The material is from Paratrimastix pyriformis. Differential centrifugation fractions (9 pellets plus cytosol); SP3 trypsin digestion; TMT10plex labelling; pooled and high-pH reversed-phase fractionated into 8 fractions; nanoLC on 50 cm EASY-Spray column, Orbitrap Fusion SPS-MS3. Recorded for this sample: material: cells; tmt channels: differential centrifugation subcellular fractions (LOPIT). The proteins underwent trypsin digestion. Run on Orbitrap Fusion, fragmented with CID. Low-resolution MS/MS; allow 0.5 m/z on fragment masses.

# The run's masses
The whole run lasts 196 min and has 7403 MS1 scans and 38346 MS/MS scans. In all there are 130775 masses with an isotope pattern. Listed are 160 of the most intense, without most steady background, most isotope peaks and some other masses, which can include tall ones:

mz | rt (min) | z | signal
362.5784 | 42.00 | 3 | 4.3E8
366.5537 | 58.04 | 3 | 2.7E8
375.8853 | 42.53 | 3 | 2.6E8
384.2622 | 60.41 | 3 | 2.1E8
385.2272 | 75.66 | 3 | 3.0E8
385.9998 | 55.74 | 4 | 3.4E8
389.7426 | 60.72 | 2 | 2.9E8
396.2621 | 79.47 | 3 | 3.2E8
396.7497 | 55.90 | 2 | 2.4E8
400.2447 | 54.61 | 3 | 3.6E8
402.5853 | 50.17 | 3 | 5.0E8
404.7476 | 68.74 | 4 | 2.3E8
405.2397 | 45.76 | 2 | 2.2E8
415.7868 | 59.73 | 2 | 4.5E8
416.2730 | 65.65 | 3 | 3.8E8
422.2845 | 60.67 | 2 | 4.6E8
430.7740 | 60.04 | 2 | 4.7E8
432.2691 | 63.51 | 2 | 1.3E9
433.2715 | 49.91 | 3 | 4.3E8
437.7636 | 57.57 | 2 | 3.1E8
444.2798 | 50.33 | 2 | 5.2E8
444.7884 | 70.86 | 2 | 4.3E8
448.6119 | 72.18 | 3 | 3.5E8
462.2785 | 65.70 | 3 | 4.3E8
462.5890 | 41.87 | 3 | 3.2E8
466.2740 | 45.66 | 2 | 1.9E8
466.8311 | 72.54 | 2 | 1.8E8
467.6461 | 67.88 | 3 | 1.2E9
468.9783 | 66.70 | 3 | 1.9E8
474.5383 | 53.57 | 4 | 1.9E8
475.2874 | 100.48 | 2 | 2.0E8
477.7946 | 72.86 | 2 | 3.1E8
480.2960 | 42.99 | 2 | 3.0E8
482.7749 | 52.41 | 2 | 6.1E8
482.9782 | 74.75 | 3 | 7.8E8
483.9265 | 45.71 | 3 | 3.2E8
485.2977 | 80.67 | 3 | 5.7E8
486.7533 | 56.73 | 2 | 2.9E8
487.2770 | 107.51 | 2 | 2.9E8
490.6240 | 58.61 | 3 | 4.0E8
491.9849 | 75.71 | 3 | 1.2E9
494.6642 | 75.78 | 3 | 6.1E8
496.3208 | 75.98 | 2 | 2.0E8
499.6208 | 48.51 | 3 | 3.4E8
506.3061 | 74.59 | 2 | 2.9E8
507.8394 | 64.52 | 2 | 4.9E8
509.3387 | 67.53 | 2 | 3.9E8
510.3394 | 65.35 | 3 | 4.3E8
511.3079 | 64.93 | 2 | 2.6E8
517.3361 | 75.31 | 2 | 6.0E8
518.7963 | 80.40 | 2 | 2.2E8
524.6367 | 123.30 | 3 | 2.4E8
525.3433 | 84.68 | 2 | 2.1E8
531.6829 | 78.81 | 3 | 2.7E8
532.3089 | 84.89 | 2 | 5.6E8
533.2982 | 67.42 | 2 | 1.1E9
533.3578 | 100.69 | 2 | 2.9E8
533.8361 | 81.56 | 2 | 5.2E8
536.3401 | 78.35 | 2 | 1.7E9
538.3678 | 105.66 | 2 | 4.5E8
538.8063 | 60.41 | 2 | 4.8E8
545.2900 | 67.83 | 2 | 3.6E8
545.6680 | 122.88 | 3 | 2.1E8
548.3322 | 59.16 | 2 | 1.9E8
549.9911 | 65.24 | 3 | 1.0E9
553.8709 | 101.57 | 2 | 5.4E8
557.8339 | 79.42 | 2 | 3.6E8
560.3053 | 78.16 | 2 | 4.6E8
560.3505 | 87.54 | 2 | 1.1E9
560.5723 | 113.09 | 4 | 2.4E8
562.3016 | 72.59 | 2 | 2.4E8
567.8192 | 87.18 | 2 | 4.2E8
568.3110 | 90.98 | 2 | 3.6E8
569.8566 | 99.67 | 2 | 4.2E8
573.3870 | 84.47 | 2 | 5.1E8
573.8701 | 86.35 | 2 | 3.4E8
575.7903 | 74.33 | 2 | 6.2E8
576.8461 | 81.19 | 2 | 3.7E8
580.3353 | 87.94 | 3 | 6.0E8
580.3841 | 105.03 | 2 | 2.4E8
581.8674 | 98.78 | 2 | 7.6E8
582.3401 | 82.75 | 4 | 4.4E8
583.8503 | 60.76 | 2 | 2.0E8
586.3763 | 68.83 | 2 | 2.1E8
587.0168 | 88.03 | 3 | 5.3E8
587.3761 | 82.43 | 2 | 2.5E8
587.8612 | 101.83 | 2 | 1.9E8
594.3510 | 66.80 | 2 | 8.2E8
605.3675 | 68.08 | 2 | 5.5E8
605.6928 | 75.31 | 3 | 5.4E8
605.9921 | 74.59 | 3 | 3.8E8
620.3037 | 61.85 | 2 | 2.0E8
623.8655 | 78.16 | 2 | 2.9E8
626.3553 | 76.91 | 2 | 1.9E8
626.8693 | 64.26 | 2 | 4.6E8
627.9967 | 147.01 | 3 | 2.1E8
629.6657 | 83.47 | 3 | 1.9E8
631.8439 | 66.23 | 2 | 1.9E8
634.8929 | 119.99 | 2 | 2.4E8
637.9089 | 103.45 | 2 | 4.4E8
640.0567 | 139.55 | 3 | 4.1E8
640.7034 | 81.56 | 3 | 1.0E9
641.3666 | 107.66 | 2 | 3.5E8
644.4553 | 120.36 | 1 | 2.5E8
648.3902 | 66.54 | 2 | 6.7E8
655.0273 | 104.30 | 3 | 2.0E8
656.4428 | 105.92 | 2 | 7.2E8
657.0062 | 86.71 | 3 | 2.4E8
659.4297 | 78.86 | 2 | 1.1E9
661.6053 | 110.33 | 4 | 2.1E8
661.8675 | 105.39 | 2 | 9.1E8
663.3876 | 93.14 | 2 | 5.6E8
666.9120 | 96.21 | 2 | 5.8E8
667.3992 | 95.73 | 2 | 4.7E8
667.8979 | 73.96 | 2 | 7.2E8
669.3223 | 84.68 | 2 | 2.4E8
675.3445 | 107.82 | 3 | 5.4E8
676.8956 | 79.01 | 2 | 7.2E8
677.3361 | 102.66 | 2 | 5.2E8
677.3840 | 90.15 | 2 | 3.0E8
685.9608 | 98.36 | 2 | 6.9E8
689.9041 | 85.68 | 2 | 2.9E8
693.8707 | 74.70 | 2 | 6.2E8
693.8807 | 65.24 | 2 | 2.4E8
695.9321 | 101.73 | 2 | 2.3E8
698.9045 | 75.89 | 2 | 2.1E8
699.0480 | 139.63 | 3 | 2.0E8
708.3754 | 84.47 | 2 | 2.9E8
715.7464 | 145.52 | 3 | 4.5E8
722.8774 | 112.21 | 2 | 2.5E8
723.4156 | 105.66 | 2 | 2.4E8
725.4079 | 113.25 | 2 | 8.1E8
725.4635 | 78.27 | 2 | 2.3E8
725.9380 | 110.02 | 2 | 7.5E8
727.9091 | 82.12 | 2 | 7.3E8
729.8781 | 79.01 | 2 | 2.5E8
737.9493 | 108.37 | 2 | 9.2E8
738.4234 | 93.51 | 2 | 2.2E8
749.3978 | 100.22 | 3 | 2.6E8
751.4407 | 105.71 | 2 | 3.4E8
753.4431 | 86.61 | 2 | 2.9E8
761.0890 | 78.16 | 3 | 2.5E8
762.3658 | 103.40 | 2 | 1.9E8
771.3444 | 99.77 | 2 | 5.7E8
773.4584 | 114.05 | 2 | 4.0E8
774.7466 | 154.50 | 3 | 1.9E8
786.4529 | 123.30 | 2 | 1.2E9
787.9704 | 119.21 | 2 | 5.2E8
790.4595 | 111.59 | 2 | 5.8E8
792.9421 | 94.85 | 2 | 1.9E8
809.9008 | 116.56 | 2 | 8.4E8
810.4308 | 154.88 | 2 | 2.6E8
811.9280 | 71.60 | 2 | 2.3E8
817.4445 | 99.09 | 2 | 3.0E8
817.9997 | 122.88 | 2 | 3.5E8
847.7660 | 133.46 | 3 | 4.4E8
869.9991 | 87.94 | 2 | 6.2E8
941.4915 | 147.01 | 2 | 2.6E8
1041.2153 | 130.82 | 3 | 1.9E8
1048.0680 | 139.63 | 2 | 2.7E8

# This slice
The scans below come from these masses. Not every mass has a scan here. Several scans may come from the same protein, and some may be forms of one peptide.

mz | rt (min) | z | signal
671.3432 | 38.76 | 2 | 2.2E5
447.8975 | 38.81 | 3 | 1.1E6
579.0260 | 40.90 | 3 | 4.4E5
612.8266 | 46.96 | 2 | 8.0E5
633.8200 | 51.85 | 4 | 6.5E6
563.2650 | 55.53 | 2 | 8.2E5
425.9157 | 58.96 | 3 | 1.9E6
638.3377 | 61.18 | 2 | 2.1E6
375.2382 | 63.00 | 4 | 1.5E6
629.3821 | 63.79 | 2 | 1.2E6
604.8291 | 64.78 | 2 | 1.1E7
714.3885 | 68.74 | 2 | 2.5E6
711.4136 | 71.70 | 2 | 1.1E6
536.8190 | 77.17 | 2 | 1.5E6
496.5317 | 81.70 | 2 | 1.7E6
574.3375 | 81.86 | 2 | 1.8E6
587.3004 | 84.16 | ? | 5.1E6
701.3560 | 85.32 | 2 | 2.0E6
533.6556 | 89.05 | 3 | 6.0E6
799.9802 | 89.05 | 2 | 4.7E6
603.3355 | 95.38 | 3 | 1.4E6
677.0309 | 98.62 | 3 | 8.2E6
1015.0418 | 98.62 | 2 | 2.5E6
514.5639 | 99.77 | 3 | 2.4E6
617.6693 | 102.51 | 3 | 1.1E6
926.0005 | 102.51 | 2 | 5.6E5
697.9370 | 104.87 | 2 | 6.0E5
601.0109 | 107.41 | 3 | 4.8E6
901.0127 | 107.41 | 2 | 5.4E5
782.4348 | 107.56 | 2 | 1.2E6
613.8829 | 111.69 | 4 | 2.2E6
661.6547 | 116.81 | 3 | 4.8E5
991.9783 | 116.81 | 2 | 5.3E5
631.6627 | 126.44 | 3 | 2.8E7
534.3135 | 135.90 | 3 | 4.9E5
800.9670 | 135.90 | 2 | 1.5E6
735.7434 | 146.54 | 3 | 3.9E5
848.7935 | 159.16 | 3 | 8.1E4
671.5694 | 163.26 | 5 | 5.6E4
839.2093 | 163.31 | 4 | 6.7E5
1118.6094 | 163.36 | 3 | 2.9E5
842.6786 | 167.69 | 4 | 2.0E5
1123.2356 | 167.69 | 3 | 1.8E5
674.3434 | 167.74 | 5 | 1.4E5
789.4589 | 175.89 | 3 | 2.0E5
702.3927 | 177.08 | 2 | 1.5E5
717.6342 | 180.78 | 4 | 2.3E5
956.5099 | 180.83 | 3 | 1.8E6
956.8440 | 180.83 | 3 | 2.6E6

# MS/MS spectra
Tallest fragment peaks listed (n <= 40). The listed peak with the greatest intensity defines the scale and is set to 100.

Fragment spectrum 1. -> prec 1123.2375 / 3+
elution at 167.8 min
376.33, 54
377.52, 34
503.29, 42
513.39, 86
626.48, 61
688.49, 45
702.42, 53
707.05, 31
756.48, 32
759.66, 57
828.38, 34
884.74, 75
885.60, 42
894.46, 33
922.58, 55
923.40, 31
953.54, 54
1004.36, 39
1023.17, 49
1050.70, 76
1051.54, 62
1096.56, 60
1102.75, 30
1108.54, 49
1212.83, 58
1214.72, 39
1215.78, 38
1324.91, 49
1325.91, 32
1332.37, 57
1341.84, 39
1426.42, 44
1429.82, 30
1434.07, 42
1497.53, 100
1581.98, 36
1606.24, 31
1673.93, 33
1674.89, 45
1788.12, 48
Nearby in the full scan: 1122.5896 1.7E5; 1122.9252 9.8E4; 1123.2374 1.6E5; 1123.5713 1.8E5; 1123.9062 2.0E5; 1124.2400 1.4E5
Best hit: (+229.16)-ASDQAGYQYTDDEIGSILDLVEEIHK(+229.16)
Confidence in the match: 99%
Source protein: Wiskott-Aldrich syndrome protein (PAPYR_4747, A0ABQ8UJ31)
Fragment assignments:
mz,ion
376.33,y1
503.29,b3
513.39,y2
626.48,y3
702.42,b5
828.38,b13-H2O++
884.74,y5
885.60,y5 13C
922.58,b7 or b15++
1050.70,b8
1051.54,b8 13C
1096.56,y7
1324.91,y9
1325.91,y9 13C
1429.82,b11
1581.98,y12
1673.93,b13

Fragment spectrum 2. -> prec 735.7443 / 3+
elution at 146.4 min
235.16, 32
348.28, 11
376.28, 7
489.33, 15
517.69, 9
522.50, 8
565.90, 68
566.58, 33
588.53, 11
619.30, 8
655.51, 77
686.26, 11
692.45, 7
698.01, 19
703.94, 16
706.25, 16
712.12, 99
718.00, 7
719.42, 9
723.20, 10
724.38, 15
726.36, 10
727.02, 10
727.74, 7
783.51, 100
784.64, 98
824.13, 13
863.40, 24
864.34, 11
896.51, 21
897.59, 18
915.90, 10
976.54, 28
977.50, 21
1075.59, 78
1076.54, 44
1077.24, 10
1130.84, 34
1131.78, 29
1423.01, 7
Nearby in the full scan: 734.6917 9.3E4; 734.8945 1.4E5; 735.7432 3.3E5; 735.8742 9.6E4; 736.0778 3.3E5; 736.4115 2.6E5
Best hit: (+229.16)-EEMDELVPHLPLITALR
Confidence in the match: 99%
Source protein: Dynein heavy chain 1 (PAPYR_1981, A0ABQ8UXC6)
Fragment assignments:
mz,ion
517.69,y9++
565.90,y10++
619.30,b3
655.51,b9++
712.12,b10++
727.74,y13-H2O++
783.51,y7
863.40,b5
864.34,b5 13C
896.51,y8
976.54,b6
977.50,b6 13C
1075.59,b7
1076.54,b7 13C
1130.84,y10
1131.78,y10 13C

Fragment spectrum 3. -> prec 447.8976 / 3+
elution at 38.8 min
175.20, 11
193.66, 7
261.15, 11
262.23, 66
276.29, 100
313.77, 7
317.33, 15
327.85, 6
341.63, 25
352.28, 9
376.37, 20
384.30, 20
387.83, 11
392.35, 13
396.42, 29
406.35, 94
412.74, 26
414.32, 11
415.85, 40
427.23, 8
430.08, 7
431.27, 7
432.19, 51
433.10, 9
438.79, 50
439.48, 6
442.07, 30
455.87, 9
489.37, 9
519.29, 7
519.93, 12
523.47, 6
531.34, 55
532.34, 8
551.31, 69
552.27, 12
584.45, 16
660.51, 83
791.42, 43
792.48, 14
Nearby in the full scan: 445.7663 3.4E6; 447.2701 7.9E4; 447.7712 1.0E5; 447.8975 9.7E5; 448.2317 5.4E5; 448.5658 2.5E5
Best hit: (+229.16)-SPHMEVQER
Confidence in the match: 99%
Source protein: AP-3 complex subunit delta (PAPYR_1973, A0ABQ9YMM5)
Fragment assignments:
mz,ion
175.20,y1
276.29,b3++
317.33,b1
341.63,b4++
396.42,y6++
406.35,b5++
414.32,b2
432.19,y3
433.10,y3 13C
442.07,precursor-H2O+++
455.87,b6++ or y7-H2O++
519.93,b7++
523.47,a3
531.34,y4
532.34,y4 13C
551.31,b3
552.27,b3 13C
584.45,b8++
660.51,y5
791.42,y6
792.48,y6 13C

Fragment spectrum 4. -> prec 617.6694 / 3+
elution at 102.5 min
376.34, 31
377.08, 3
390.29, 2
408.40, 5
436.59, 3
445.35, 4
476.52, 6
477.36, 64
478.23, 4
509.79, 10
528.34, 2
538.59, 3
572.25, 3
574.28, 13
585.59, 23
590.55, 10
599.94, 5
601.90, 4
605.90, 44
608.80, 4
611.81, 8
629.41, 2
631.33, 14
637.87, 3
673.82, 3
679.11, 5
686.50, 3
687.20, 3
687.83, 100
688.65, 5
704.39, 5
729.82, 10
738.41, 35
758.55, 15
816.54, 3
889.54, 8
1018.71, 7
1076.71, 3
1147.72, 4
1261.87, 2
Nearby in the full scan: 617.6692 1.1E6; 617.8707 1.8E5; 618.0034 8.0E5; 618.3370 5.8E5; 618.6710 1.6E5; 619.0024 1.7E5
Best hit: (+229.16)-LNATEMEENLTK(+229.16)
Confidence in the match: 99%
Source protein: Dynein heavy chain 1 (PAPYR_1981, A0ABQ8UXC6)
Fragment assignments:
mz,ion
376.34,y1
445.35,b6++
477.36,y2
478.23,y2 13C
509.79,b7++
528.34,b3
574.28,b8++
590.55,y3
629.41,b4
631.33,b9++
679.11,b10-H2O++
686.50,y4-H2O
687.83,b10++
704.39,y4
738.41,b11++
758.55,b5
816.54,y5-NH3
889.54,b6
1018.71,b7
1147.72,b8
1261.87,b9

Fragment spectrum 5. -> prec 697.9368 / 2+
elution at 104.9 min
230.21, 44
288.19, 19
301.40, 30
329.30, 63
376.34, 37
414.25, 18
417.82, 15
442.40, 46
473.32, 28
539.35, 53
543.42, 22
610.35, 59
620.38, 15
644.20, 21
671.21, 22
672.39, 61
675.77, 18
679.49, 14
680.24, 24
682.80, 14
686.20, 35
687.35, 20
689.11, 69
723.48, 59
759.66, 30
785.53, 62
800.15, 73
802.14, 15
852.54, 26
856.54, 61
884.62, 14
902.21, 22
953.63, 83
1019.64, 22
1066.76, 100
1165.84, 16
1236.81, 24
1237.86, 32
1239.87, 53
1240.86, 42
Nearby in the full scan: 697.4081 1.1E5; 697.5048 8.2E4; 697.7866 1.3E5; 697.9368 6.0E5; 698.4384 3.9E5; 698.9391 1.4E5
Best hit: (+229.16)-VITELAYK(+229.16)
Confidence in the match: 99%
Source protein: AP-3 complex subunit delta (PAPYR_1973, A0ABQ9YMM5)
Fragment assignments:
mz,ion
301.40,a1
329.30,b1
376.34,y1
414.25,a2
417.82,y5-H2O++
442.40,b2
539.35,y2
543.42,b3
610.35,y3
672.39,b4
689.11,precursor-H2O++
723.48,y4
785.53,b5
852.54,y5
856.54,b6
953.63,y6
1019.64,b7
1066.76,y7

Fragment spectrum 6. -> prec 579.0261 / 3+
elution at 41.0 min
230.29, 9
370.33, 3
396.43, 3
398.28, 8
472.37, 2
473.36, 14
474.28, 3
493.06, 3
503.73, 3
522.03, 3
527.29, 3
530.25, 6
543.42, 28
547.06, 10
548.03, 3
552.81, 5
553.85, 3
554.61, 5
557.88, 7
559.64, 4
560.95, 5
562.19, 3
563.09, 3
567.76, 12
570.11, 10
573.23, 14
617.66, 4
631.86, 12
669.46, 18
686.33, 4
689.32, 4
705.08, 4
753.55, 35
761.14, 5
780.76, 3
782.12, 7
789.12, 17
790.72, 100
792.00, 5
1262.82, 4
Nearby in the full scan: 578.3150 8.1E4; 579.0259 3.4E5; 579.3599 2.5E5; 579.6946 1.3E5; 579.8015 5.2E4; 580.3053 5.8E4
Best hit: K(+229.16)DAGLPNAHLLK(+229.16)
Confidence in the match: 40%
Close rivals: (+229.16)-KDAGLPNAHLLK(+229.16) (5%)
Source protein: Dynein heavy chain 1 (PAPYR_1981, A0ABQ8UXC6), if the peptide is right
Fragment assignments, taking the likeliest candidate:
mz,ion
370.33,y4++
472.37,y2-NH3
473.36,b2
474.28,b2 13C
527.29,b3-NH3
567.76,y8++ or b9++
573.23,precursor-H2O+++
631.86,y10++
689.32,y11++
1262.82,y10

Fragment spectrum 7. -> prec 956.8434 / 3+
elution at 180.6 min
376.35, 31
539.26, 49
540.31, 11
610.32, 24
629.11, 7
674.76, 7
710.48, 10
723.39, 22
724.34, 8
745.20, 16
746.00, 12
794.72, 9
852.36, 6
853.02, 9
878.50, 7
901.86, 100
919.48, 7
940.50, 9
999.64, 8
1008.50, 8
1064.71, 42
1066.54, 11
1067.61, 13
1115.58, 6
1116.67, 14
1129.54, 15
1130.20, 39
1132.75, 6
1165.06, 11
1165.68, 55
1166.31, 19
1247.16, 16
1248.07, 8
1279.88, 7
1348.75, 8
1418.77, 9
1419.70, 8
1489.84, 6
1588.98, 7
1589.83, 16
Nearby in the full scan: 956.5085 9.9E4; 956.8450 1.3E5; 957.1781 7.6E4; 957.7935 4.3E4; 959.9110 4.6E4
Best hit: (+229.16)-LEDESVDVC(+57.02)AAAVNVITELAYK(+229.16) as its M+1 isotope
Confidence in the match: 99%
Source protein: AP-3 complex subunit delta (PAPYR_1973, A0ABQ9YMM5)
Fragment assignments:
mz,ion
376.35,y1
539.26,y2
540.31,y2 13C
610.32,y3
723.39,y4
724.34,y4 13C
745.20,b12++
794.72,b13++
901.86,b15++
1008.50,b17++
1066.54,y7
1067.61,y18-H2O++
1116.67,b8
1129.54,b19++
1165.06,b20++
1165.68,y8
1279.88,y9
1418.77,b11
1419.70,b11 13C
1489.84,b12

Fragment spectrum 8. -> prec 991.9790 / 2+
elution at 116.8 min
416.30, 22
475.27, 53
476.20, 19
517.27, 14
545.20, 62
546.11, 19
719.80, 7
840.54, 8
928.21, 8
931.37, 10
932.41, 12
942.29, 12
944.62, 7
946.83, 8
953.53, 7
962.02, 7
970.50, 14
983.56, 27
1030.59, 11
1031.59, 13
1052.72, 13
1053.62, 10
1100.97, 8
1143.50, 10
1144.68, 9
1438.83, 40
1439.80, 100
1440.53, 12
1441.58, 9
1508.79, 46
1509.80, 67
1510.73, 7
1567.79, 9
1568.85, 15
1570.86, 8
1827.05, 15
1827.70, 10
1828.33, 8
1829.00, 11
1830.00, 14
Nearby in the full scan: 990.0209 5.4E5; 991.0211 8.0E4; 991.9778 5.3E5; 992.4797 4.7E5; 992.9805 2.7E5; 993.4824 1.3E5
Best hit: (+229.16)-WEPC(+57.02)EVLSYDGATAR
Confidence in the match: 90%
Source protein: Dynein heavy chain 1 (PAPYR_1981, A0ABQ8UXC6)
Fragment assignments:
mz,ion
416.30,b1
475.27,y5
476.20,y5 13C
517.27,a2
545.20,b2
546.11,b2 13C
719.80,y13++
840.54,y8
931.37,b5
953.53,y9
1030.59,b6
1052.72,y10
1053.62,y10 13C
1143.50,b7
1438.83,y13
1508.79,b10
1567.79,y14

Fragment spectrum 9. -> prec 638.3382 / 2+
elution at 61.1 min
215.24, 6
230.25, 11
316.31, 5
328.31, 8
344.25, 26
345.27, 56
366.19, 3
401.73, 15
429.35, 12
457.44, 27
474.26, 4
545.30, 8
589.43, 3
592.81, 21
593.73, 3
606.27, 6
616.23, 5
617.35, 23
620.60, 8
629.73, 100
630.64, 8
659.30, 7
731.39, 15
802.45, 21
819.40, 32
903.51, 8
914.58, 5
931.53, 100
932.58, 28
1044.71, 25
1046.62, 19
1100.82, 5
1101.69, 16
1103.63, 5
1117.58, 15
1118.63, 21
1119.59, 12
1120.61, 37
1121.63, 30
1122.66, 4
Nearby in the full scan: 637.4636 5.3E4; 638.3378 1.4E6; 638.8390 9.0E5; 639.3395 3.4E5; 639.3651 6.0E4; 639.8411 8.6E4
Best hit: (+229.16)-NIC(+57.02)NAELGR
Confidence in the match: 99%
Source protein: AP-3 complex subunit delta (PAPYR_1973, A0ABQ9YMM5)
Fragment assignments:
mz,ion
215.24,y2-NH3
316.31,a1
328.31,y3-NH3
344.25,b1
345.27,y3
429.35,a2
457.44,b2
474.26,y4
545.30,y5
589.43,a3
617.35,b3
629.73,precursor-H2O++
659.30,y6
731.39,b4
802.45,b5
819.40,y7
903.51,a6
931.53,b6
1044.71,b7
1101.69,b8

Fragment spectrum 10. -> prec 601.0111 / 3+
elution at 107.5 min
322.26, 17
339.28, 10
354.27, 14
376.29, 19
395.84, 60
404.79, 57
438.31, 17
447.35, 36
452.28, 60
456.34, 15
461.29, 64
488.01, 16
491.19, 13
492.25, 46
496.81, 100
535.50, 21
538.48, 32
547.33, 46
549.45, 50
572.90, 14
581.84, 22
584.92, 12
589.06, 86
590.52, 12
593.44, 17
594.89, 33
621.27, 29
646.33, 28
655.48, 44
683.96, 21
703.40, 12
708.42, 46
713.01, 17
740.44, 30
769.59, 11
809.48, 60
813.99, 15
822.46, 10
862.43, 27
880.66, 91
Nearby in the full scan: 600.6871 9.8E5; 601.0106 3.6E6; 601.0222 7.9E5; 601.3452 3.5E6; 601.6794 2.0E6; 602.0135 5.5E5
Best hit: (+229.16)-HLLNTLATSEGIFR
Confidence in the match: 99%
Source protein: AP-3 complex subunit delta (PAPYR_1973, A0ABQ9YMM5)
Fragment assignments:
mz,ion
322.26,y2
339.28,a1
354.27,b4++
452.28,a2
461.29,b6++
488.01,b7-H2O++
492.25,y4
496.81,b7++
547.33,b8++
581.84,b9-H2O++
593.44,b3
621.27,y5
655.48,b10++
683.96,b11++
708.42,y6
740.44,b12++
809.48,y7
813.99,b13++
880.66,y8

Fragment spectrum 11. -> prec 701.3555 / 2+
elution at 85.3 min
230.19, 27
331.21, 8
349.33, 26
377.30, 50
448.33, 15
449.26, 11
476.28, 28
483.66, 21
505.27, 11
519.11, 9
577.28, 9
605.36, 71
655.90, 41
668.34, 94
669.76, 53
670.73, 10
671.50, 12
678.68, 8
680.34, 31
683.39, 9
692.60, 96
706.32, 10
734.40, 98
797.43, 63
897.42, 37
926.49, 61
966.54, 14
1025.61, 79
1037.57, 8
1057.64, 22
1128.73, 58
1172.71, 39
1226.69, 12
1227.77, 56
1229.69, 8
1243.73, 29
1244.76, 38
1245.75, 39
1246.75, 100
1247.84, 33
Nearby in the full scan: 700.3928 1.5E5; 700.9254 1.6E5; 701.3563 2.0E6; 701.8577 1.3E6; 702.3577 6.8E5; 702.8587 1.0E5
Best hit: (+229.16)-FVEEYC(+57.02)AVR
Confidence in the match: 99%
Source protein: Dynein heavy chain 1 (PAPYR_1981, A0ABQ8UXC6)
Fragment assignments:
mz,ion
349.33,a1
377.30,b1
448.33,a2
476.28,b2
505.27,y4
577.28,a3
605.36,b3
668.34,y5
692.60,precursor-H2O++
734.40,b4
797.43,y6
897.42,b5
926.49,y7
1025.61,y8
1057.64,b6
1128.73,b7
1227.77,b8

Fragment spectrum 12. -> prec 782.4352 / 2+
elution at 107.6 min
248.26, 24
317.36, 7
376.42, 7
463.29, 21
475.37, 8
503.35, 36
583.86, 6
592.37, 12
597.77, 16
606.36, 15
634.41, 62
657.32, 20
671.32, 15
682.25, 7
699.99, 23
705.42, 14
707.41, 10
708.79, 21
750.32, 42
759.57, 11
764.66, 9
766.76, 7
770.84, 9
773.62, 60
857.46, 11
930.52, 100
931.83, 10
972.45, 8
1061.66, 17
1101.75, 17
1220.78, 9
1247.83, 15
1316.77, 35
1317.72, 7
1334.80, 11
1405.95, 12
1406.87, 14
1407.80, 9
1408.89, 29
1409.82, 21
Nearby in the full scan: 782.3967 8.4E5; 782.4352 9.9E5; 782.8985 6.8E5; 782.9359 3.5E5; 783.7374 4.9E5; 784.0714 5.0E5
Best hit: (+229.16)-SWMPQLESK(+229.16)
Confidence in the match: 99%
Source protein: Dynein heavy chain 1 (PAPYR_1981, A0ABQ8UXC6)
Fragment assignments:
mz,ion
317.36,b1
376.42,y1
463.29,y2
475.37,a2
503.35,b2
592.37,y3
606.36,a3
634.41,b3
705.42,y4
773.62,precursor-H2O++
930.52,y6
972.45,b6
1061.66,y7
1101.75,b7
1247.83,y8

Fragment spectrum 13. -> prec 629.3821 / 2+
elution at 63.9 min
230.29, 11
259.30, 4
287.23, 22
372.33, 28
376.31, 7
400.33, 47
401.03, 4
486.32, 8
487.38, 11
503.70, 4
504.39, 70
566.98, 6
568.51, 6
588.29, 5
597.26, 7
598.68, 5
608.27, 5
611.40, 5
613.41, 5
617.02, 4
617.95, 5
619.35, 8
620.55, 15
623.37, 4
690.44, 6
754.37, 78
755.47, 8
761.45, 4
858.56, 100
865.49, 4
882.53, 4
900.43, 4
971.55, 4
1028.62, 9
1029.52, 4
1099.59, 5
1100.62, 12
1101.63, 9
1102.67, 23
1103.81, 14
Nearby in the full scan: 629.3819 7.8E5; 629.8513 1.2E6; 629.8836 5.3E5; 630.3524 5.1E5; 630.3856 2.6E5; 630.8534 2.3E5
Best hit: (+229.16)-AVAPDAQK(+229.16)
Confidence in the match: 45%
Close rivals: (+229.16)-LQPADQK(+229.16) (35%); (+229.16)-AVAPADQK(+229.16) (5%)
Source protein: AP-3 complex subunit delta (PAPYR_1973, A0ABQ9YMM5), if the peptide is right
Fragment assignments, taking the likeliest candidate:
mz,ion
372.33,a2
376.31,y1
400.33,b2
486.32,y2-H2O
487.38,y2-NH3
504.39,y2
568.51,b4
620.55,precursor-H2O++
690.44,y4
754.37,b6
755.47,b6 13C
858.56,y6
865.49,b7-NH3
882.53,b7

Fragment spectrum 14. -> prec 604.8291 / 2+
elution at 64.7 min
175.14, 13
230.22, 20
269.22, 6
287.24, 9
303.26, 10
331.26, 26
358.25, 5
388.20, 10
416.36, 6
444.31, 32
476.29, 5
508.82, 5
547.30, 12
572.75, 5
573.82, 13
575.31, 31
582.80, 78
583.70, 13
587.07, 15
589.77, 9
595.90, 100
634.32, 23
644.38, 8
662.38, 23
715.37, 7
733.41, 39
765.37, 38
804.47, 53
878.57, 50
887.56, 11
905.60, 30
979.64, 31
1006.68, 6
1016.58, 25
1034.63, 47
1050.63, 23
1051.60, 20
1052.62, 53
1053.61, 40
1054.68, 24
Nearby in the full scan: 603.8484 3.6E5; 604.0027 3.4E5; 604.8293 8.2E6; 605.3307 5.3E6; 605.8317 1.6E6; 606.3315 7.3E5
Best hit: (+229.16)-TLMSAATER
Confidence in the match: 99%
Source protein: Twinfilin (PAPYR_4858, A0ABQ8UPP7)
Fragment assignments:
mz,ion
175.14,y1
287.24,y2-NH3
303.26,a1
331.26,b1
388.20,y3-NH3
416.36,a2
444.31,b2
476.29,y4
547.30,y5
575.31,b3
595.90,precursor-H2O++
634.32,y6
644.38,b4-H2O
662.38,b4
715.37,b5-H2O
733.41,b5
765.37,y7
804.47,b6
878.57,y8
887.56,b7-H2O
905.60,b7
1006.68,a8
1016.58,b8-H2O
1034.63,b8

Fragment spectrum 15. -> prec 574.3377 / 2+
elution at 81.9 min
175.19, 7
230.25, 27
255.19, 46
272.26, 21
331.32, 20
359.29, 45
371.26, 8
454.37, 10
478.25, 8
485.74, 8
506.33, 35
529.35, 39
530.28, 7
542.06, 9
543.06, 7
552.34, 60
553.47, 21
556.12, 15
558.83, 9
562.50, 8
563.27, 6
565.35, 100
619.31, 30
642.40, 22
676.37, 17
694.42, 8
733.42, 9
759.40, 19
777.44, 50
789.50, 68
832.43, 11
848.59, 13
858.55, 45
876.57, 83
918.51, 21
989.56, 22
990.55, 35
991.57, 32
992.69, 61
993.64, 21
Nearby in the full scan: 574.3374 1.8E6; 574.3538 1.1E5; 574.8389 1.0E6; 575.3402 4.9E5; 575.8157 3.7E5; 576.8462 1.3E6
Best hit: (+229.16)-EFIGTVPR
Confidence in the match: 99%
Source protein: Dynein heavy chain 1 (PAPYR_1981, A0ABQ8UXC6)
Fragment assignments:
mz,ion
175.19,y1
255.19,y2-NH3
272.26,y2
331.32,a1
359.29,b1
371.26,y3
454.37,y4-H2O
478.25,a2
506.33,b2
529.35,y5
530.28,y5 13C
565.35,precursor-H2O++
619.31,b3
642.40,y6
676.37,b4
759.40,b5-H2O
777.44,b5
789.50,y7
858.55,b6-H2O
876.57,b6

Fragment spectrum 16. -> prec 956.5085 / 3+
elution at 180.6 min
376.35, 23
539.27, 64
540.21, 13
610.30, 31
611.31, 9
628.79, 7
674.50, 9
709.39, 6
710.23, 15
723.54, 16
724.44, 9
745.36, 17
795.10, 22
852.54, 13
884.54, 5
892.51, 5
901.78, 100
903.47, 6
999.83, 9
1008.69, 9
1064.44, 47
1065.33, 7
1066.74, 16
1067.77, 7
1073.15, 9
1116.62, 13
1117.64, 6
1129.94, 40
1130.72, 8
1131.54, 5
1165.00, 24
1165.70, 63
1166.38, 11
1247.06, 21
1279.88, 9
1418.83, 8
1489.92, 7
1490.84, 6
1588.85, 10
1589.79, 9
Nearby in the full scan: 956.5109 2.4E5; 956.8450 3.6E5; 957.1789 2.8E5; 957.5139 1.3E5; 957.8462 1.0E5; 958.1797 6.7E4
Relative to scan 5, this peptide measures about 1472.64 Da heavier. Recurring here: scan 5's y1, y2, y3, y4, y5 and y7.
Best hit: (+229.16)-LEDESVDVC(+57.02)AAAVNVITELAYK(+229.16)
Confidence in the match: 99%
Source protein: AP-3 complex subunit delta (PAPYR_1973, A0ABQ9YMM5)
Fragment assignments:
mz,ion
376.35,y1
539.27,y2
540.21,y2 13C
610.30,y3
611.31,y3 13C
674.50,b10++
710.23,b11++
723.54,y4
724.44,y4 13C
745.36,b12++
795.10,b13++
852.54,y5
884.54,b6-H2O
892.51,b15-H2O++
901.78,b15++
999.83,b17-H2O++
1008.69,b17++
1064.44,b18-H2O++
1066.74,y7
1073.15,b18++
1116.62,b8
1117.64,b8 13C
1129.94,b19++
1165.00,b20++
1165.70,y8
1247.06,b21++
1279.88,y9
1418.83,b11
1489.92,b12
1490.84,b12 13C
1588.85,b13
1589.79,b13 13C

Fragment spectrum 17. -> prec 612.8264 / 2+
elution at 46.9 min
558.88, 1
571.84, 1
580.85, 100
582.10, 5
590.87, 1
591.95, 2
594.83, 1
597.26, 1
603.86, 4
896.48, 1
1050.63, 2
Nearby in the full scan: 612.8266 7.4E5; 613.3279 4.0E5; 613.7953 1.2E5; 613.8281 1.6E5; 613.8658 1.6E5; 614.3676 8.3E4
Best hit: (+229.16)-TLM(+15.99)SAATER
Confidence in the match: 90%
Source protein: Twinfilin (PAPYR_4858, A0ABQ8UPP7)
Fragment assignments:
mz,ion
603.86,precursor-H2O++
1050.63,b8

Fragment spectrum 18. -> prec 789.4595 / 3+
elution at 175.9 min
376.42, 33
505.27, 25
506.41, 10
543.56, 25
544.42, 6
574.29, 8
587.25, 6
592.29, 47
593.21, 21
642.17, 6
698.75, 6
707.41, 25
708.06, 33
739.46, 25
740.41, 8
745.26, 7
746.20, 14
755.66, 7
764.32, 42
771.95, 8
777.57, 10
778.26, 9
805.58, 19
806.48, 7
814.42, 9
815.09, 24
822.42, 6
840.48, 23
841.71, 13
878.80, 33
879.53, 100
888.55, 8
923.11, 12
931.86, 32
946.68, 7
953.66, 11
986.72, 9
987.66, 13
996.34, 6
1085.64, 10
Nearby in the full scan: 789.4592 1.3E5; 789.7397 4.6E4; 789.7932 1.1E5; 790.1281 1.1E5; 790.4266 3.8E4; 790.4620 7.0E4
Best hit: (+229.16)-LLNDTSLVSQLLTFSEK(+229.16)
Confidence in the match: 99%
Source protein: Dynein heavy chain 1 (PAPYR_1981, A0ABQ8UXC6)
Fragment assignments:
mz,ion
376.42,y1
505.27,y2
506.41,y2 13C
543.56,b8++
574.29,y3-H2O
587.25,b9++
592.29,y3
593.21,y3 13C
707.41,b11++
739.46,y4
740.41,y4 13C
764.32,b12++
805.58,b13-H2O++
814.42,b13++
822.42,y5-H2O
840.48,y5
931.86,b15++
953.66,y6
986.72,b7
996.34,b16++
1085.64,b8

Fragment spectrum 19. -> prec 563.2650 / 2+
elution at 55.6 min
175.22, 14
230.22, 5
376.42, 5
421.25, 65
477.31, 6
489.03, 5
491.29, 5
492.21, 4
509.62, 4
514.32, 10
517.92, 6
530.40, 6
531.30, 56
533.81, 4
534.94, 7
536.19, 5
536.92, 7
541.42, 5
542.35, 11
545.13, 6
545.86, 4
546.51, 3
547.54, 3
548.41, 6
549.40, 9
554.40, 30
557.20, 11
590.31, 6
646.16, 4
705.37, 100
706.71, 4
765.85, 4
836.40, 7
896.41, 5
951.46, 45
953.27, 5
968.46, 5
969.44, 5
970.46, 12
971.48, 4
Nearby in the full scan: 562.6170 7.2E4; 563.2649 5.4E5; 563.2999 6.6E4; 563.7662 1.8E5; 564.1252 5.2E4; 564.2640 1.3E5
Best hit: (+229.16)-SC(+57.02)LDMDR
Confidence in the match: 60%
Close rivals: (+229.16)-NM(+15.99)VDMDR (15%)
Source protein: Dynein heavy chain 1 (PAPYR_1981, A0ABQ8UXC6), if the peptide is right
Fragment assignments, taking the likeliest candidate:
mz,ion
175.22,y1
421.25,y3
477.31,b2
554.40,precursor-H2O++
590.31,b3
705.37,b4
836.40,b5
951.46,b6

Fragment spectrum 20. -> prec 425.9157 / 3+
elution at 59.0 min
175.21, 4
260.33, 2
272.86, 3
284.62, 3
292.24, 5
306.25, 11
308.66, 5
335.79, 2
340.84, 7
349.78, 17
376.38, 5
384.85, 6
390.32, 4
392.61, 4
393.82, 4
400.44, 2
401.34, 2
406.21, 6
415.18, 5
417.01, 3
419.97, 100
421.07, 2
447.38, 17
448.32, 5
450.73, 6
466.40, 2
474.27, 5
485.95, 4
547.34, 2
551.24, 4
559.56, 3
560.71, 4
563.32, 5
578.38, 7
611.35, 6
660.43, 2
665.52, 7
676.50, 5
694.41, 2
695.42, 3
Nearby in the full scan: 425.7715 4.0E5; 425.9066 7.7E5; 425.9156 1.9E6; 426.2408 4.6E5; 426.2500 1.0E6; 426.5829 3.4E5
Best hit: (+229.16)-MLHSMAK(+229.16)
Confidence in the match: 95%
Source protein: Twinfilin (PAPYR_4858, A0ABQ8UPP7)
Fragment assignments:
mz,ion
306.25,b3++ or y6+++
349.78,b4++
376.38,y1
419.97,precursor-H2O+++
447.38,y2
448.32,y2 13C
474.27,b2
578.38,y3
611.35,b3
665.52,y4

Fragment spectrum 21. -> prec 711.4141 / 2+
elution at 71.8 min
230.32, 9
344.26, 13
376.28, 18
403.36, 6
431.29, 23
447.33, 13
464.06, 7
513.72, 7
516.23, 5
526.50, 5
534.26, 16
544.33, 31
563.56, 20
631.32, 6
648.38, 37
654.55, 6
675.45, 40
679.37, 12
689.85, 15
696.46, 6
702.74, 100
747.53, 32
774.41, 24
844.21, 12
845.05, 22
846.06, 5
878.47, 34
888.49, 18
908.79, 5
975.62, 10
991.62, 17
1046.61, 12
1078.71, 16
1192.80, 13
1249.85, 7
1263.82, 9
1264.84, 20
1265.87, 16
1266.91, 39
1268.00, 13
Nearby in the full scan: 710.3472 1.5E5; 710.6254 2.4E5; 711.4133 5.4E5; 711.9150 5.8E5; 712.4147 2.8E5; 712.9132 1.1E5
Best hit: (+229.16)-NSLMVNSAK(+229.16)
Confidence in the match: 99%
Source protein: Dynein heavy chain 1 (PAPYR_1981, A0ABQ8UXC6)
Fragment assignments:
mz,ion
344.26,b1
376.28,y1
403.36,a2
431.29,b2
447.33,y2
526.50,b3-H2O
534.26,y3
544.33,b3
631.32,y4-NH3
648.38,y4
675.45,b4
702.74,precursor-H2O++
747.53,y5
774.41,b5
878.47,y6
888.49,b6
975.62,b7
991.62,y7
1046.61,b8
1078.71,y8

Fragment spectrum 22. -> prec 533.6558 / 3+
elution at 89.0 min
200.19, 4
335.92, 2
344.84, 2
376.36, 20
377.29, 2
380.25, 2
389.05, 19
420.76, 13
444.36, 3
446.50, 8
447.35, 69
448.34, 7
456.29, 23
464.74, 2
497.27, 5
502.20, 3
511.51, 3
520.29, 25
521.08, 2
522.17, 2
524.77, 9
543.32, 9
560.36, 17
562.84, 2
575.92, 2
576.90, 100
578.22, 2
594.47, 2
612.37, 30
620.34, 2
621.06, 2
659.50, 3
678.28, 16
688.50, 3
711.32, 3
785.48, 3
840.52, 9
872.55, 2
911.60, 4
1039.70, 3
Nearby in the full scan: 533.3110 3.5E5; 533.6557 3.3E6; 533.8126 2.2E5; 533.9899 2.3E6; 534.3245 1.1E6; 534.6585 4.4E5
Best hit: (+229.16)-EALPAEAQIAK(+229.16)
Confidence in the match: 99%
Source protein: Twinfilin (PAPYR_4858, A0ABQ8UPP7)
Fragment assignments:
mz,ion
344.84,y4++
376.36,y1
377.29,y1 13C
380.25,y5++
420.76,b6++
447.35,y2
448.34,y2 13C
456.29,b7++
511.51,b8-H2O++
543.32,b3
560.36,y3
576.90,b9++
612.37,b10++
621.06,y10++
688.50,y4
711.32,b5
840.52,b6
911.60,b7
1039.70,b8

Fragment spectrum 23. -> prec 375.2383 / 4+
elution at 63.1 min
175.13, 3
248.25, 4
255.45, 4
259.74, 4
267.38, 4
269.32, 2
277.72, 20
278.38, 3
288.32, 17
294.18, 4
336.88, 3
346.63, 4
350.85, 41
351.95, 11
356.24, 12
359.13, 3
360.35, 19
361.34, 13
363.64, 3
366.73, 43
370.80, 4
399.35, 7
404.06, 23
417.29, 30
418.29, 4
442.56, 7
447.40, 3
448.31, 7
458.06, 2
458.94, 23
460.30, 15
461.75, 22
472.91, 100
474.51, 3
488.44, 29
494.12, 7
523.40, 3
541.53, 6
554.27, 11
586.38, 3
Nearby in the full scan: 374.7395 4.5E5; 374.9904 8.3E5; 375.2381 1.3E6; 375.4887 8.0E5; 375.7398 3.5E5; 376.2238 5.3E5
Best hit: (+229.16)-K(+229.16)IPFHEIR
Confidence in the match: 99%
Source protein: Dynein heavy chain 1 (PAPYR_1981, A0ABQ8UXC6)
Fragment assignments:
mz,ion
175.13,y1
277.72,y4++
288.32,y2
350.85,b2++
417.29,y3
418.29,y3 13C
472.91,b4++
541.53,b5++
554.27,y4

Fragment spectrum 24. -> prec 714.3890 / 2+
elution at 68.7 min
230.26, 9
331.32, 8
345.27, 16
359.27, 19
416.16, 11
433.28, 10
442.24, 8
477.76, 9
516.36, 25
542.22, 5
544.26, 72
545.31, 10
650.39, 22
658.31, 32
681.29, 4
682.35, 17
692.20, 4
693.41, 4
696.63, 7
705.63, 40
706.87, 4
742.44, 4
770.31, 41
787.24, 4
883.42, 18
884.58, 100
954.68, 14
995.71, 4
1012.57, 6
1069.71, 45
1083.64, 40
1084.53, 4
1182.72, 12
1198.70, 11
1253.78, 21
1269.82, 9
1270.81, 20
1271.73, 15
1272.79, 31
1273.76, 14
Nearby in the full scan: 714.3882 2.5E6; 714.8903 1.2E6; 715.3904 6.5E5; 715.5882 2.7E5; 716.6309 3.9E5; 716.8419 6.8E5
Best hit: (+229.16)-EGQPEIAEVAR
Confidence in the match: 99%
Source protein: Dynein heavy chain 1 (PAPYR_1981, A0ABQ8UXC6)
Fragment assignments:
mz,ion
331.32,a1
345.27,y3
359.27,b1
416.16,b2
516.36,a3
544.26,b3
658.31,y6
705.63,precursor-H2O++
742.44,a5
770.31,b5
787.24,y7
883.42,b6
884.58,y8
954.68,b7
995.71,y9-NH3
1012.57,y9
1069.71,y10
1083.64,b8
1084.53,b8 13C
1182.72,b9
1253.78,b10

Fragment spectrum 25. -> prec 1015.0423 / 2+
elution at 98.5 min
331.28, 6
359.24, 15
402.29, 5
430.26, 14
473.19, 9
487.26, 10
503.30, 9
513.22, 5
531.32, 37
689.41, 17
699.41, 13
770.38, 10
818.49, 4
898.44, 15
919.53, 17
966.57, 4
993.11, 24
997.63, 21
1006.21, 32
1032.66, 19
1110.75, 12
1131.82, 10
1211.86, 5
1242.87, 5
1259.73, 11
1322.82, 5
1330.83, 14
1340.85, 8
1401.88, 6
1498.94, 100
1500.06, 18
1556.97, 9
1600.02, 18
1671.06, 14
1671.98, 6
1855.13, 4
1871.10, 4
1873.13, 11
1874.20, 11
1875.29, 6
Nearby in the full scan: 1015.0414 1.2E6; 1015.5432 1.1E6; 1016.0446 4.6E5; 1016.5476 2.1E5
Best hit: (+229.16)-EATPAAQVLTESELNAR
Confidence in the match: 99%
Source protein: Twinfilin (PAPYR_4858, A0ABQ8UPP7)
Fragment assignments:
mz,ion
331.28,a1
359.24,b1
402.29,a2
430.26,b2
473.19,y4
503.30,a3
513.22,b3-H2O
531.32,b3
689.41,y6
699.41,b5
770.38,b6
818.49,y7
898.44,b7
919.53,y8
997.63,b8
1006.21,precursor-H2O++
1032.66,y9
1110.75,b9
1131.82,y10
1211.86,b10
1242.87,y11-NH3
1259.73,y11
1322.82,b11-H2O
1330.83,y12
1340.85,b11
1401.88,y13
1498.94,y14
1500.06,y14 13C
1556.97,b13
1600.02,y15
1671.06,y16
1671.98,y16 13C
1855.13,b16

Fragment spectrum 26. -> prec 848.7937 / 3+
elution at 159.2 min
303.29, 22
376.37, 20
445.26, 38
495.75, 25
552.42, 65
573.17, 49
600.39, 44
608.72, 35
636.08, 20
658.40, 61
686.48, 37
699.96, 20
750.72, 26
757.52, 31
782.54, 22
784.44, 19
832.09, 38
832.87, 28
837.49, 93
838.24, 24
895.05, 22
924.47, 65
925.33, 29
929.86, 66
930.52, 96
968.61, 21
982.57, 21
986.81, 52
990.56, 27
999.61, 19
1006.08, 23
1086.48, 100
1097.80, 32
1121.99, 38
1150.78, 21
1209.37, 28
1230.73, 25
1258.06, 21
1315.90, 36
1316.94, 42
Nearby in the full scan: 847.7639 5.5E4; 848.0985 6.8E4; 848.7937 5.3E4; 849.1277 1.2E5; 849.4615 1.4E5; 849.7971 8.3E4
Best hit: (+229.16)-AEANFVELLVTEQNAIQAAGAR
Confidence in the match: 90%
Source protein: Twinfilin (PAPYR_4858, A0ABQ8UPP7)
Fragment assignments:
mz,ion
303.29,y3
445.26,y5
686.48,y7
699.96,b11-H2O++
757.52,y8
837.49,b13++
929.86,b15++
982.57,y10-NH3
986.81,b16++
990.56,b7
999.61,y10
1086.48,b18++
1121.99,b19++
1315.90,b10

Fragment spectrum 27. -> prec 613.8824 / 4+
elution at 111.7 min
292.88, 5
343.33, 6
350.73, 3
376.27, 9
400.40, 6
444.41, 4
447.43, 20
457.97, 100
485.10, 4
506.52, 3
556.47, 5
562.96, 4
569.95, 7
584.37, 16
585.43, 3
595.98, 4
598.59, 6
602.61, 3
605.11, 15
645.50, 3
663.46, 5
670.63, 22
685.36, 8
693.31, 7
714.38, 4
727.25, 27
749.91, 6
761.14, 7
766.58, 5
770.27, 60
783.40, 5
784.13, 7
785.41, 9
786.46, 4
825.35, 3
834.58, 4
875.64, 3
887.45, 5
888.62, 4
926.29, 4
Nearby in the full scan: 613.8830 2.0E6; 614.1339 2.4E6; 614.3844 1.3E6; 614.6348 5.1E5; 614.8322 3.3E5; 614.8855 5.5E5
Best hit: (+229.16)-K(+229.16)LVDPLTNLITTTHAK(+229.16)
Confidence in the match: 99%
Source protein: AP-3 complex subunit delta (PAPYR_1973, A0ABQ9YMM5)
Fragment assignments:
mz,ion
350.73,b2++
376.27,y1
447.43,y2
457.97,b4++
562.96,b6++
584.37,y3
585.43,y3 13C
670.63,b8++
685.36,y4
727.25,b9++
770.27,y12++
887.45,y6

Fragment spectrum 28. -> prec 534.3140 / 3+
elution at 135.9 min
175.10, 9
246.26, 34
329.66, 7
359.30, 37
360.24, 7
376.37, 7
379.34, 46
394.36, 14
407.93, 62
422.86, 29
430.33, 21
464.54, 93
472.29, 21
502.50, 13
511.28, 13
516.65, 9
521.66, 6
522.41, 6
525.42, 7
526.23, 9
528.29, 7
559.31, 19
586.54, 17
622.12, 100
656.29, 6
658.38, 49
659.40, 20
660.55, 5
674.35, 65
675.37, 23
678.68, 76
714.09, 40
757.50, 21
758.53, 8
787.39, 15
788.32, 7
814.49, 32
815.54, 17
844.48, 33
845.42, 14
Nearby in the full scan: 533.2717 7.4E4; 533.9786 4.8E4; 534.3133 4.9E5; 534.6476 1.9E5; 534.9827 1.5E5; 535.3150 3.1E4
Best hit: (+229.16)-LPAFVGIDEAIAR
Confidence in the match: 99%
Source protein: Dynein heavy chain 1 (PAPYR_1981, A0ABQ8UXC6)
Fragment assignments:
mz,ion
175.10,y1
246.26,y2
359.30,y3
360.24,y3 13C
394.36,y7++
407.93,b6++
422.86,y8++
430.33,y4
464.54,b7++
472.29,y9++
511.28,b3
521.66,b8++
528.29,precursor-H2O+++
559.31,y5
586.54,b9++
622.12,b10++
656.29,y6-H2O
658.38,b4
659.40,b4 13C
674.35,y6
675.37,y6 13C
678.68,b11++
714.09,b12++
757.50,b5
758.53,b5 13C
787.39,y7
788.32,y7 13C
814.49,b6
815.54,b6 13C
844.48,y8
845.42,y8 13C

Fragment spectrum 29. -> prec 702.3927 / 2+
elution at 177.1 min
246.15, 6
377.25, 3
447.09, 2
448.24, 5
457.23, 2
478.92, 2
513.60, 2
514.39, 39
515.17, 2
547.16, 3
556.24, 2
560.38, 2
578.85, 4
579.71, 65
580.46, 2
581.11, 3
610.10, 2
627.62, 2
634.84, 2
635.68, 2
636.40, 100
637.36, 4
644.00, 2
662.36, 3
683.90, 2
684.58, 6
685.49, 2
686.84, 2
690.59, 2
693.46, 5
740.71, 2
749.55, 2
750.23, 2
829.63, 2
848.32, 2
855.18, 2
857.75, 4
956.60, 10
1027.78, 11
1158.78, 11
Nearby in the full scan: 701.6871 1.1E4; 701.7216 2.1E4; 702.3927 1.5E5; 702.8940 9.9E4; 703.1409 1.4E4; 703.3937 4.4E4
Best hit: (+229.16)-NLVSDVVAMLN
Confidence in the match: 99%
Source protein: AP-3 complex subunit delta (PAPYR_1973, A0ABQ9YMM5)
Fragment assignments:
mz,ion
246.15,y2
377.25,y3
448.24,y4
547.16,y5
693.46,precursor-H2O++
857.75,b6
956.60,b7
1027.78,b8
1158.78,b9

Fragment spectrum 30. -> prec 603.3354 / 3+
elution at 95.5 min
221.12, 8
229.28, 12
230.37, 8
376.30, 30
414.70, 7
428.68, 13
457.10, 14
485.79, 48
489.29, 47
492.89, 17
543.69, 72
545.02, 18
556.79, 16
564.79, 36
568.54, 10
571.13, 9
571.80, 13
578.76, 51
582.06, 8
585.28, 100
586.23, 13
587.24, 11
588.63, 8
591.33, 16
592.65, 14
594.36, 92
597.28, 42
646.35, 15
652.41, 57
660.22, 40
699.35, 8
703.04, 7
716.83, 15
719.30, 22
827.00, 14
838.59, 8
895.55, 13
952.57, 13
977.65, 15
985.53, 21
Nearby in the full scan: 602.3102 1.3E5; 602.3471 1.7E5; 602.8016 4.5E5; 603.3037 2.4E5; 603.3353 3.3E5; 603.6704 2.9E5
Best hit: (+229.16)-QFVDHGGWYIK(+229.16)
Confidence in the match: 99%
Source protein: Dynein heavy chain 1 (PAPYR_1981, A0ABQ8UXC6)
Fragment assignments:
mz,ion
376.30,y1
428.68,b5++
457.10,b6++
485.79,b7++
489.29,y2
578.76,b8++
597.28,precursor-H2O+++
652.41,y3
660.22,b9++
716.83,b10++ or y10-H2O++
719.30,b4
838.59,y4
895.55,y5
952.57,y6

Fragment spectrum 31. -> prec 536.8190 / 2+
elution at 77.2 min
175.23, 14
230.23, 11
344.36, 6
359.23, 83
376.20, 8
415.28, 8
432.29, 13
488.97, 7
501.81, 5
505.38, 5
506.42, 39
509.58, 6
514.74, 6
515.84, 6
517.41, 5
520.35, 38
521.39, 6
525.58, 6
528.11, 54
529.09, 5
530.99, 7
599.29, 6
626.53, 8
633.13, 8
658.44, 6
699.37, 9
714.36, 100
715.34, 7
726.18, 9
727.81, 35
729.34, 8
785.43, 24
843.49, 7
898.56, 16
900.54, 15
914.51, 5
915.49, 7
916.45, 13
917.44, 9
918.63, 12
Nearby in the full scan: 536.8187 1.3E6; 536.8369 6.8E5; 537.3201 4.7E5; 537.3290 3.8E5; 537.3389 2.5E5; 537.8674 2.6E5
Best hit: (+229.16)-NALADALR
Confidence in the match: 99%
Source protein: Twinfilin (PAPYR_4858, A0ABQ8UPP7)
Fragment assignments:
mz,ion
175.23,y1
359.23,y3
415.28,b2
528.11,precursor-H2O++
599.29,b4
658.44,y6
714.36,b5
715.34,b5 13C
729.34,y7
785.43,b6
898.56,b7

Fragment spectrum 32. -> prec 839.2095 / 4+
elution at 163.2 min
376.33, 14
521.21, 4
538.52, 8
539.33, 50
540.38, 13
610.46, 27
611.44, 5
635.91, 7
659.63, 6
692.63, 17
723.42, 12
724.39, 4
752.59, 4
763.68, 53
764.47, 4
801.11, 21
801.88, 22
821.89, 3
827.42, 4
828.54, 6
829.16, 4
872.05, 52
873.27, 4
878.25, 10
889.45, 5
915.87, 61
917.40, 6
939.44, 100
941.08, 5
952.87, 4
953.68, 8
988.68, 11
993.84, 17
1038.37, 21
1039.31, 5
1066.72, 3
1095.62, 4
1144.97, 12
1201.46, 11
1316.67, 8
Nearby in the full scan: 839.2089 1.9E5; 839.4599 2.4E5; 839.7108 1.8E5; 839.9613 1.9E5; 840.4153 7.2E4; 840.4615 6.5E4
Compared with scan 16, the neutral mass is about 486.31 Da heavier. The peaks in common include scan 16's y1, y2, y3, y4 and y7. Shifted by that mass, divided by the ion's charge: scan 16's b12++ to 988.68 (b14++ here), b13++ to 1038.37 (b15++ here), b15++ to 1144.97 (b17++ here).
Best hit: (+229.16)-EK(+229.16)LEDESVDVC(+57.02)AAAVNVITELAYK(+229.16)
Confidence in the match: 99%
Source protein: AP-3 complex subunit delta (PAPYR_1973, A0ABQ9YMM5)
Fragment assignments:
mz,ion
376.33,y1
539.33,y2
540.38,y2 13C
610.46,y3
611.44,y3 13C
723.42,y4
724.39,y4 13C
801.88,b10++
953.68,y6
988.68,b14++
1038.37,b15++
1066.72,y7
1144.97,b17++
1201.46,b18++

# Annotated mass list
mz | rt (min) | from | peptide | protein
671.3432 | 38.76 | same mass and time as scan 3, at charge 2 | (+229.16)-SPHMEVQER | AP-3 complex subunit delta (A0ABQ9YMM5)
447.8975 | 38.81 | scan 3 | (+229.16)-SPHMEVQER | AP-3 complex subunit delta (A0ABQ9YMM5)
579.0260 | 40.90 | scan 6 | K(+229.16)DAGLPNAHLLK(+229.16) (only a guess) | Dynein heavy chain 1 (A0ABQ8UXC6), if the peptide is right
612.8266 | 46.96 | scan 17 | (+229.16)-TLM(+15.99)SAATER | Twinfilin (A0ABQ8UPP7)
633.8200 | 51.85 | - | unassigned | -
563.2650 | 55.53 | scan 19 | (+229.16)-SC(+57.02)LDMDR (uncertain) | Dynein heavy chain 1 (A0ABQ8UXC6), if the peptide is right
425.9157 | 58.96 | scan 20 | (+229.16)-MLHSMAK(+229.16) | Twinfilin (A0ABQ8UPP7)
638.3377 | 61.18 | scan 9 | (+229.16)-NIC(+57.02)NAELGR | AP-3 complex subunit delta (A0ABQ9YMM5)
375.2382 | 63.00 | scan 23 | (+229.16)-K(+229.16)IPFHEIR | Dynein heavy chain 1 (A0ABQ8UXC6)
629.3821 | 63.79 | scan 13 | (+229.16)-AVAPDAQK(+229.16) (only a guess) | AP-3 complex subunit delta (A0ABQ9YMM5), if the peptide is right
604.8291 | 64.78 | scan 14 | (+229.16)-TLMSAATER | Twinfilin (A0ABQ8UPP7)
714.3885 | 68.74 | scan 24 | (+229.16)-EGQPEIAEVAR | Dynein heavy chain 1 (A0ABQ8UXC6)
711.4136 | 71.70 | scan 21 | (+229.16)-NSLMVNSAK(+229.16) | Dynein heavy chain 1 (A0ABQ8UXC6)
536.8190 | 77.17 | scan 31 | (+229.16)-NALADALR | Twinfilin (A0ABQ8UPP7)
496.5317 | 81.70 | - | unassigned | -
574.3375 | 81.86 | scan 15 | (+229.16)-EFIGTVPR | Dynein heavy chain 1 (A0ABQ8UXC6)
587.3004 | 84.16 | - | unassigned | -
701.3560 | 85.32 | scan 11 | (+229.16)-FVEEYC(+57.02)AVR | Dynein heavy chain 1 (A0ABQ8UXC6)
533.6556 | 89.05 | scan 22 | (+229.16)-EALPAEAQIAK(+229.16) | Twinfilin (A0ABQ8UPP7)
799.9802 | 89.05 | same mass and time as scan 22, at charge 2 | (+229.16)-EALPAEAQIAK(+229.16) | Twinfilin (A0ABQ8UPP7)
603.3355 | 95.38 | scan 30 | (+229.16)-QFVDHGGWYIK(+229.16) | Dynein heavy chain 1 (A0ABQ8UXC6)
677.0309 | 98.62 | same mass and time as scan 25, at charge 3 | (+229.16)-EATPAAQVLTESELNAR | Twinfilin (A0ABQ8UPP7)
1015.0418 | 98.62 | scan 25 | (+229.16)-EATPAAQVLTESELNAR | Twinfilin (A0ABQ8UPP7)
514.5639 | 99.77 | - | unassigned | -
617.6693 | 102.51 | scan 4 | (+229.16)-LNATEMEENLTK(+229.16) | Dynein heavy chain 1 (A0ABQ8UXC6)
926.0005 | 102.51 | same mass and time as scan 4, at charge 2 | (+229.16)-LNATEMEENLTK(+229.16) | Dynein heavy chain 1 (A0ABQ8UXC6)
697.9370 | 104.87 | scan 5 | (+229.16)-VITELAYK(+229.16) | AP-3 complex subunit delta (A0ABQ9YMM5)
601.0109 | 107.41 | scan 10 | (+229.16)-HLLNTLATSEGIFR | AP-3 complex subunit delta (A0ABQ9YMM5)
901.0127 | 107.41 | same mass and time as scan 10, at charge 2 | (+229.16)-HLLNTLATSEGIFR | AP-3 complex subunit delta (A0ABQ9YMM5)
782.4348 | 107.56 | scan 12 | (+229.16)-SWMPQLESK(+229.16) | Dynein heavy chain 1 (A0ABQ8UXC6)
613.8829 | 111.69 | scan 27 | (+229.16)-K(+229.16)LVDPLTNLITTTHAK(+229.16) | AP-3 complex subunit delta (A0ABQ9YMM5)
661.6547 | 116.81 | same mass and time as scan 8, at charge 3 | (+229.16)-WEPC(+57.02)EVLSYDGATAR | Dynein heavy chain 1 (A0ABQ8UXC6)
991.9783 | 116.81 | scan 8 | (+229.16)-WEPC(+57.02)EVLSYDGATAR | Dynein heavy chain 1 (A0ABQ8UXC6)
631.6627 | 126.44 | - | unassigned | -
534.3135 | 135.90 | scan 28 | (+229.16)-LPAFVGIDEAIAR | Dynein heavy chain 1 (A0ABQ8UXC6)
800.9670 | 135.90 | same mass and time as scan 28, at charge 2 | (+229.16)-LPAFVGIDEAIAR | Dynein heavy chain 1 (A0ABQ8UXC6)
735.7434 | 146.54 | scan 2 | (+229.16)-EEMDELVPHLPLITALR | Dynein heavy chain 1 (A0ABQ8UXC6)
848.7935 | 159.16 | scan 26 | (+229.16)-AEANFVELLVTEQNAIQAAGAR | Twinfilin (A0ABQ8UPP7)
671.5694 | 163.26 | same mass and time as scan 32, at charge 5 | (+229.16)-EK(+229.16)LEDESVDVC(+57.02)AAAVNVITELAYK(+229.16) | AP-3 complex subunit delta (A0ABQ9YMM5)
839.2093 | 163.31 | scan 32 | (+229.16)-EK(+229.16)LEDESVDVC(+57.02)AAAVNVITELAYK(+229.16) | AP-3 complex subunit delta (A0ABQ9YMM5)
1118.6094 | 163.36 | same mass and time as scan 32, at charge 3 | (+229.16)-EK(+229.16)LEDESVDVC(+57.02)AAAVNVITELAYK(+229.16) | AP-3 complex subunit delta (A0ABQ9YMM5)
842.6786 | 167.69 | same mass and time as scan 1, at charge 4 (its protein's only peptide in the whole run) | (+229.16)-ASDQAGYQYTDDEIGSILDLVEEIHK(+229.16) | Wiskott-Aldrich syndrome protein (A0ABQ8UJ31) (rests on one peptide)
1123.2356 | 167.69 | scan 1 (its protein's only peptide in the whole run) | (+229.16)-ASDQAGYQYTDDEIGSILDLVEEIHK(+229.16) | Wiskott-Aldrich syndrome protein (A0ABQ8UJ31) (rests on one peptide)
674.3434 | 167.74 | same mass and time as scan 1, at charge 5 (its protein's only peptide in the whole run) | (+229.16)-ASDQAGYQYTDDEIGSILDLVEEIHK(+229.16) | Wiskott-Aldrich syndrome protein (A0ABQ8UJ31) (rests on one peptide)
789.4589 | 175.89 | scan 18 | (+229.16)-LLNDTSLVSQLLTFSEK(+229.16) | Dynein heavy chain 1 (A0ABQ8UXC6)
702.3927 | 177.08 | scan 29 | (+229.16)-NLVSDVVAMLN | AP-3 complex subunit delta (A0ABQ9YMM5)
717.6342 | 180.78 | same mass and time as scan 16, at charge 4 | (+229.16)-LEDESVDVC(+57.02)AAAVNVITELAYK(+229.16) | AP-3 complex subunit delta (A0ABQ9YMM5)
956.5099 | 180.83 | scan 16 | (+229.16)-LEDESVDVC(+57.02)AAAVNVITELAYK(+229.16) | AP-3 complex subunit delta (A0ABQ9YMM5)
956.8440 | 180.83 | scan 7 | (+229.16)-LEDESVDVC(+57.02)AAAVNVITELAYK(+229.16) as its M+1 isotope | AP-3 complex subunit delta (A0ABQ9YMM5)

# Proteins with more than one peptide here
- Scans 2, 4, 8, 11, 12, 15, 18, 21, 23, 24, 28 and 30: 12 peptides of Dynein heavy chain 1 (PAPYR_1981, A0ABQ8UXC6). These scans cover residues 243-257, 574-582, 903-910, 1082-1093, 1107-1117, 1121-1137, 2457-2467, 2472-2479, 3140-3156, 3560-3568, 3766-3778 and 3923-3931 of its 4447 residues. Scans 6 and 19 may belong here too.
- Scans 3, 5, 7, 9, 10, 16, 27, 29 and 32: 8 peptides of AP-3 complex subunit delta (PAPYR_1973, A0ABQ9YMM5). These scans cover residues 163-182, 216-239, 286-301, 400-413 and 730-738 of its 915 residues. Scan 13 may belong here too.
- Scans 14, 17, 20, 22, 25, 26 and 31: 6 peptides of Twinfilin (PAPYR_4858, A0ABQ8UPP7). These scans cover residues 87-95, 126-142, 177-198 and 300-325 of its 427 residues.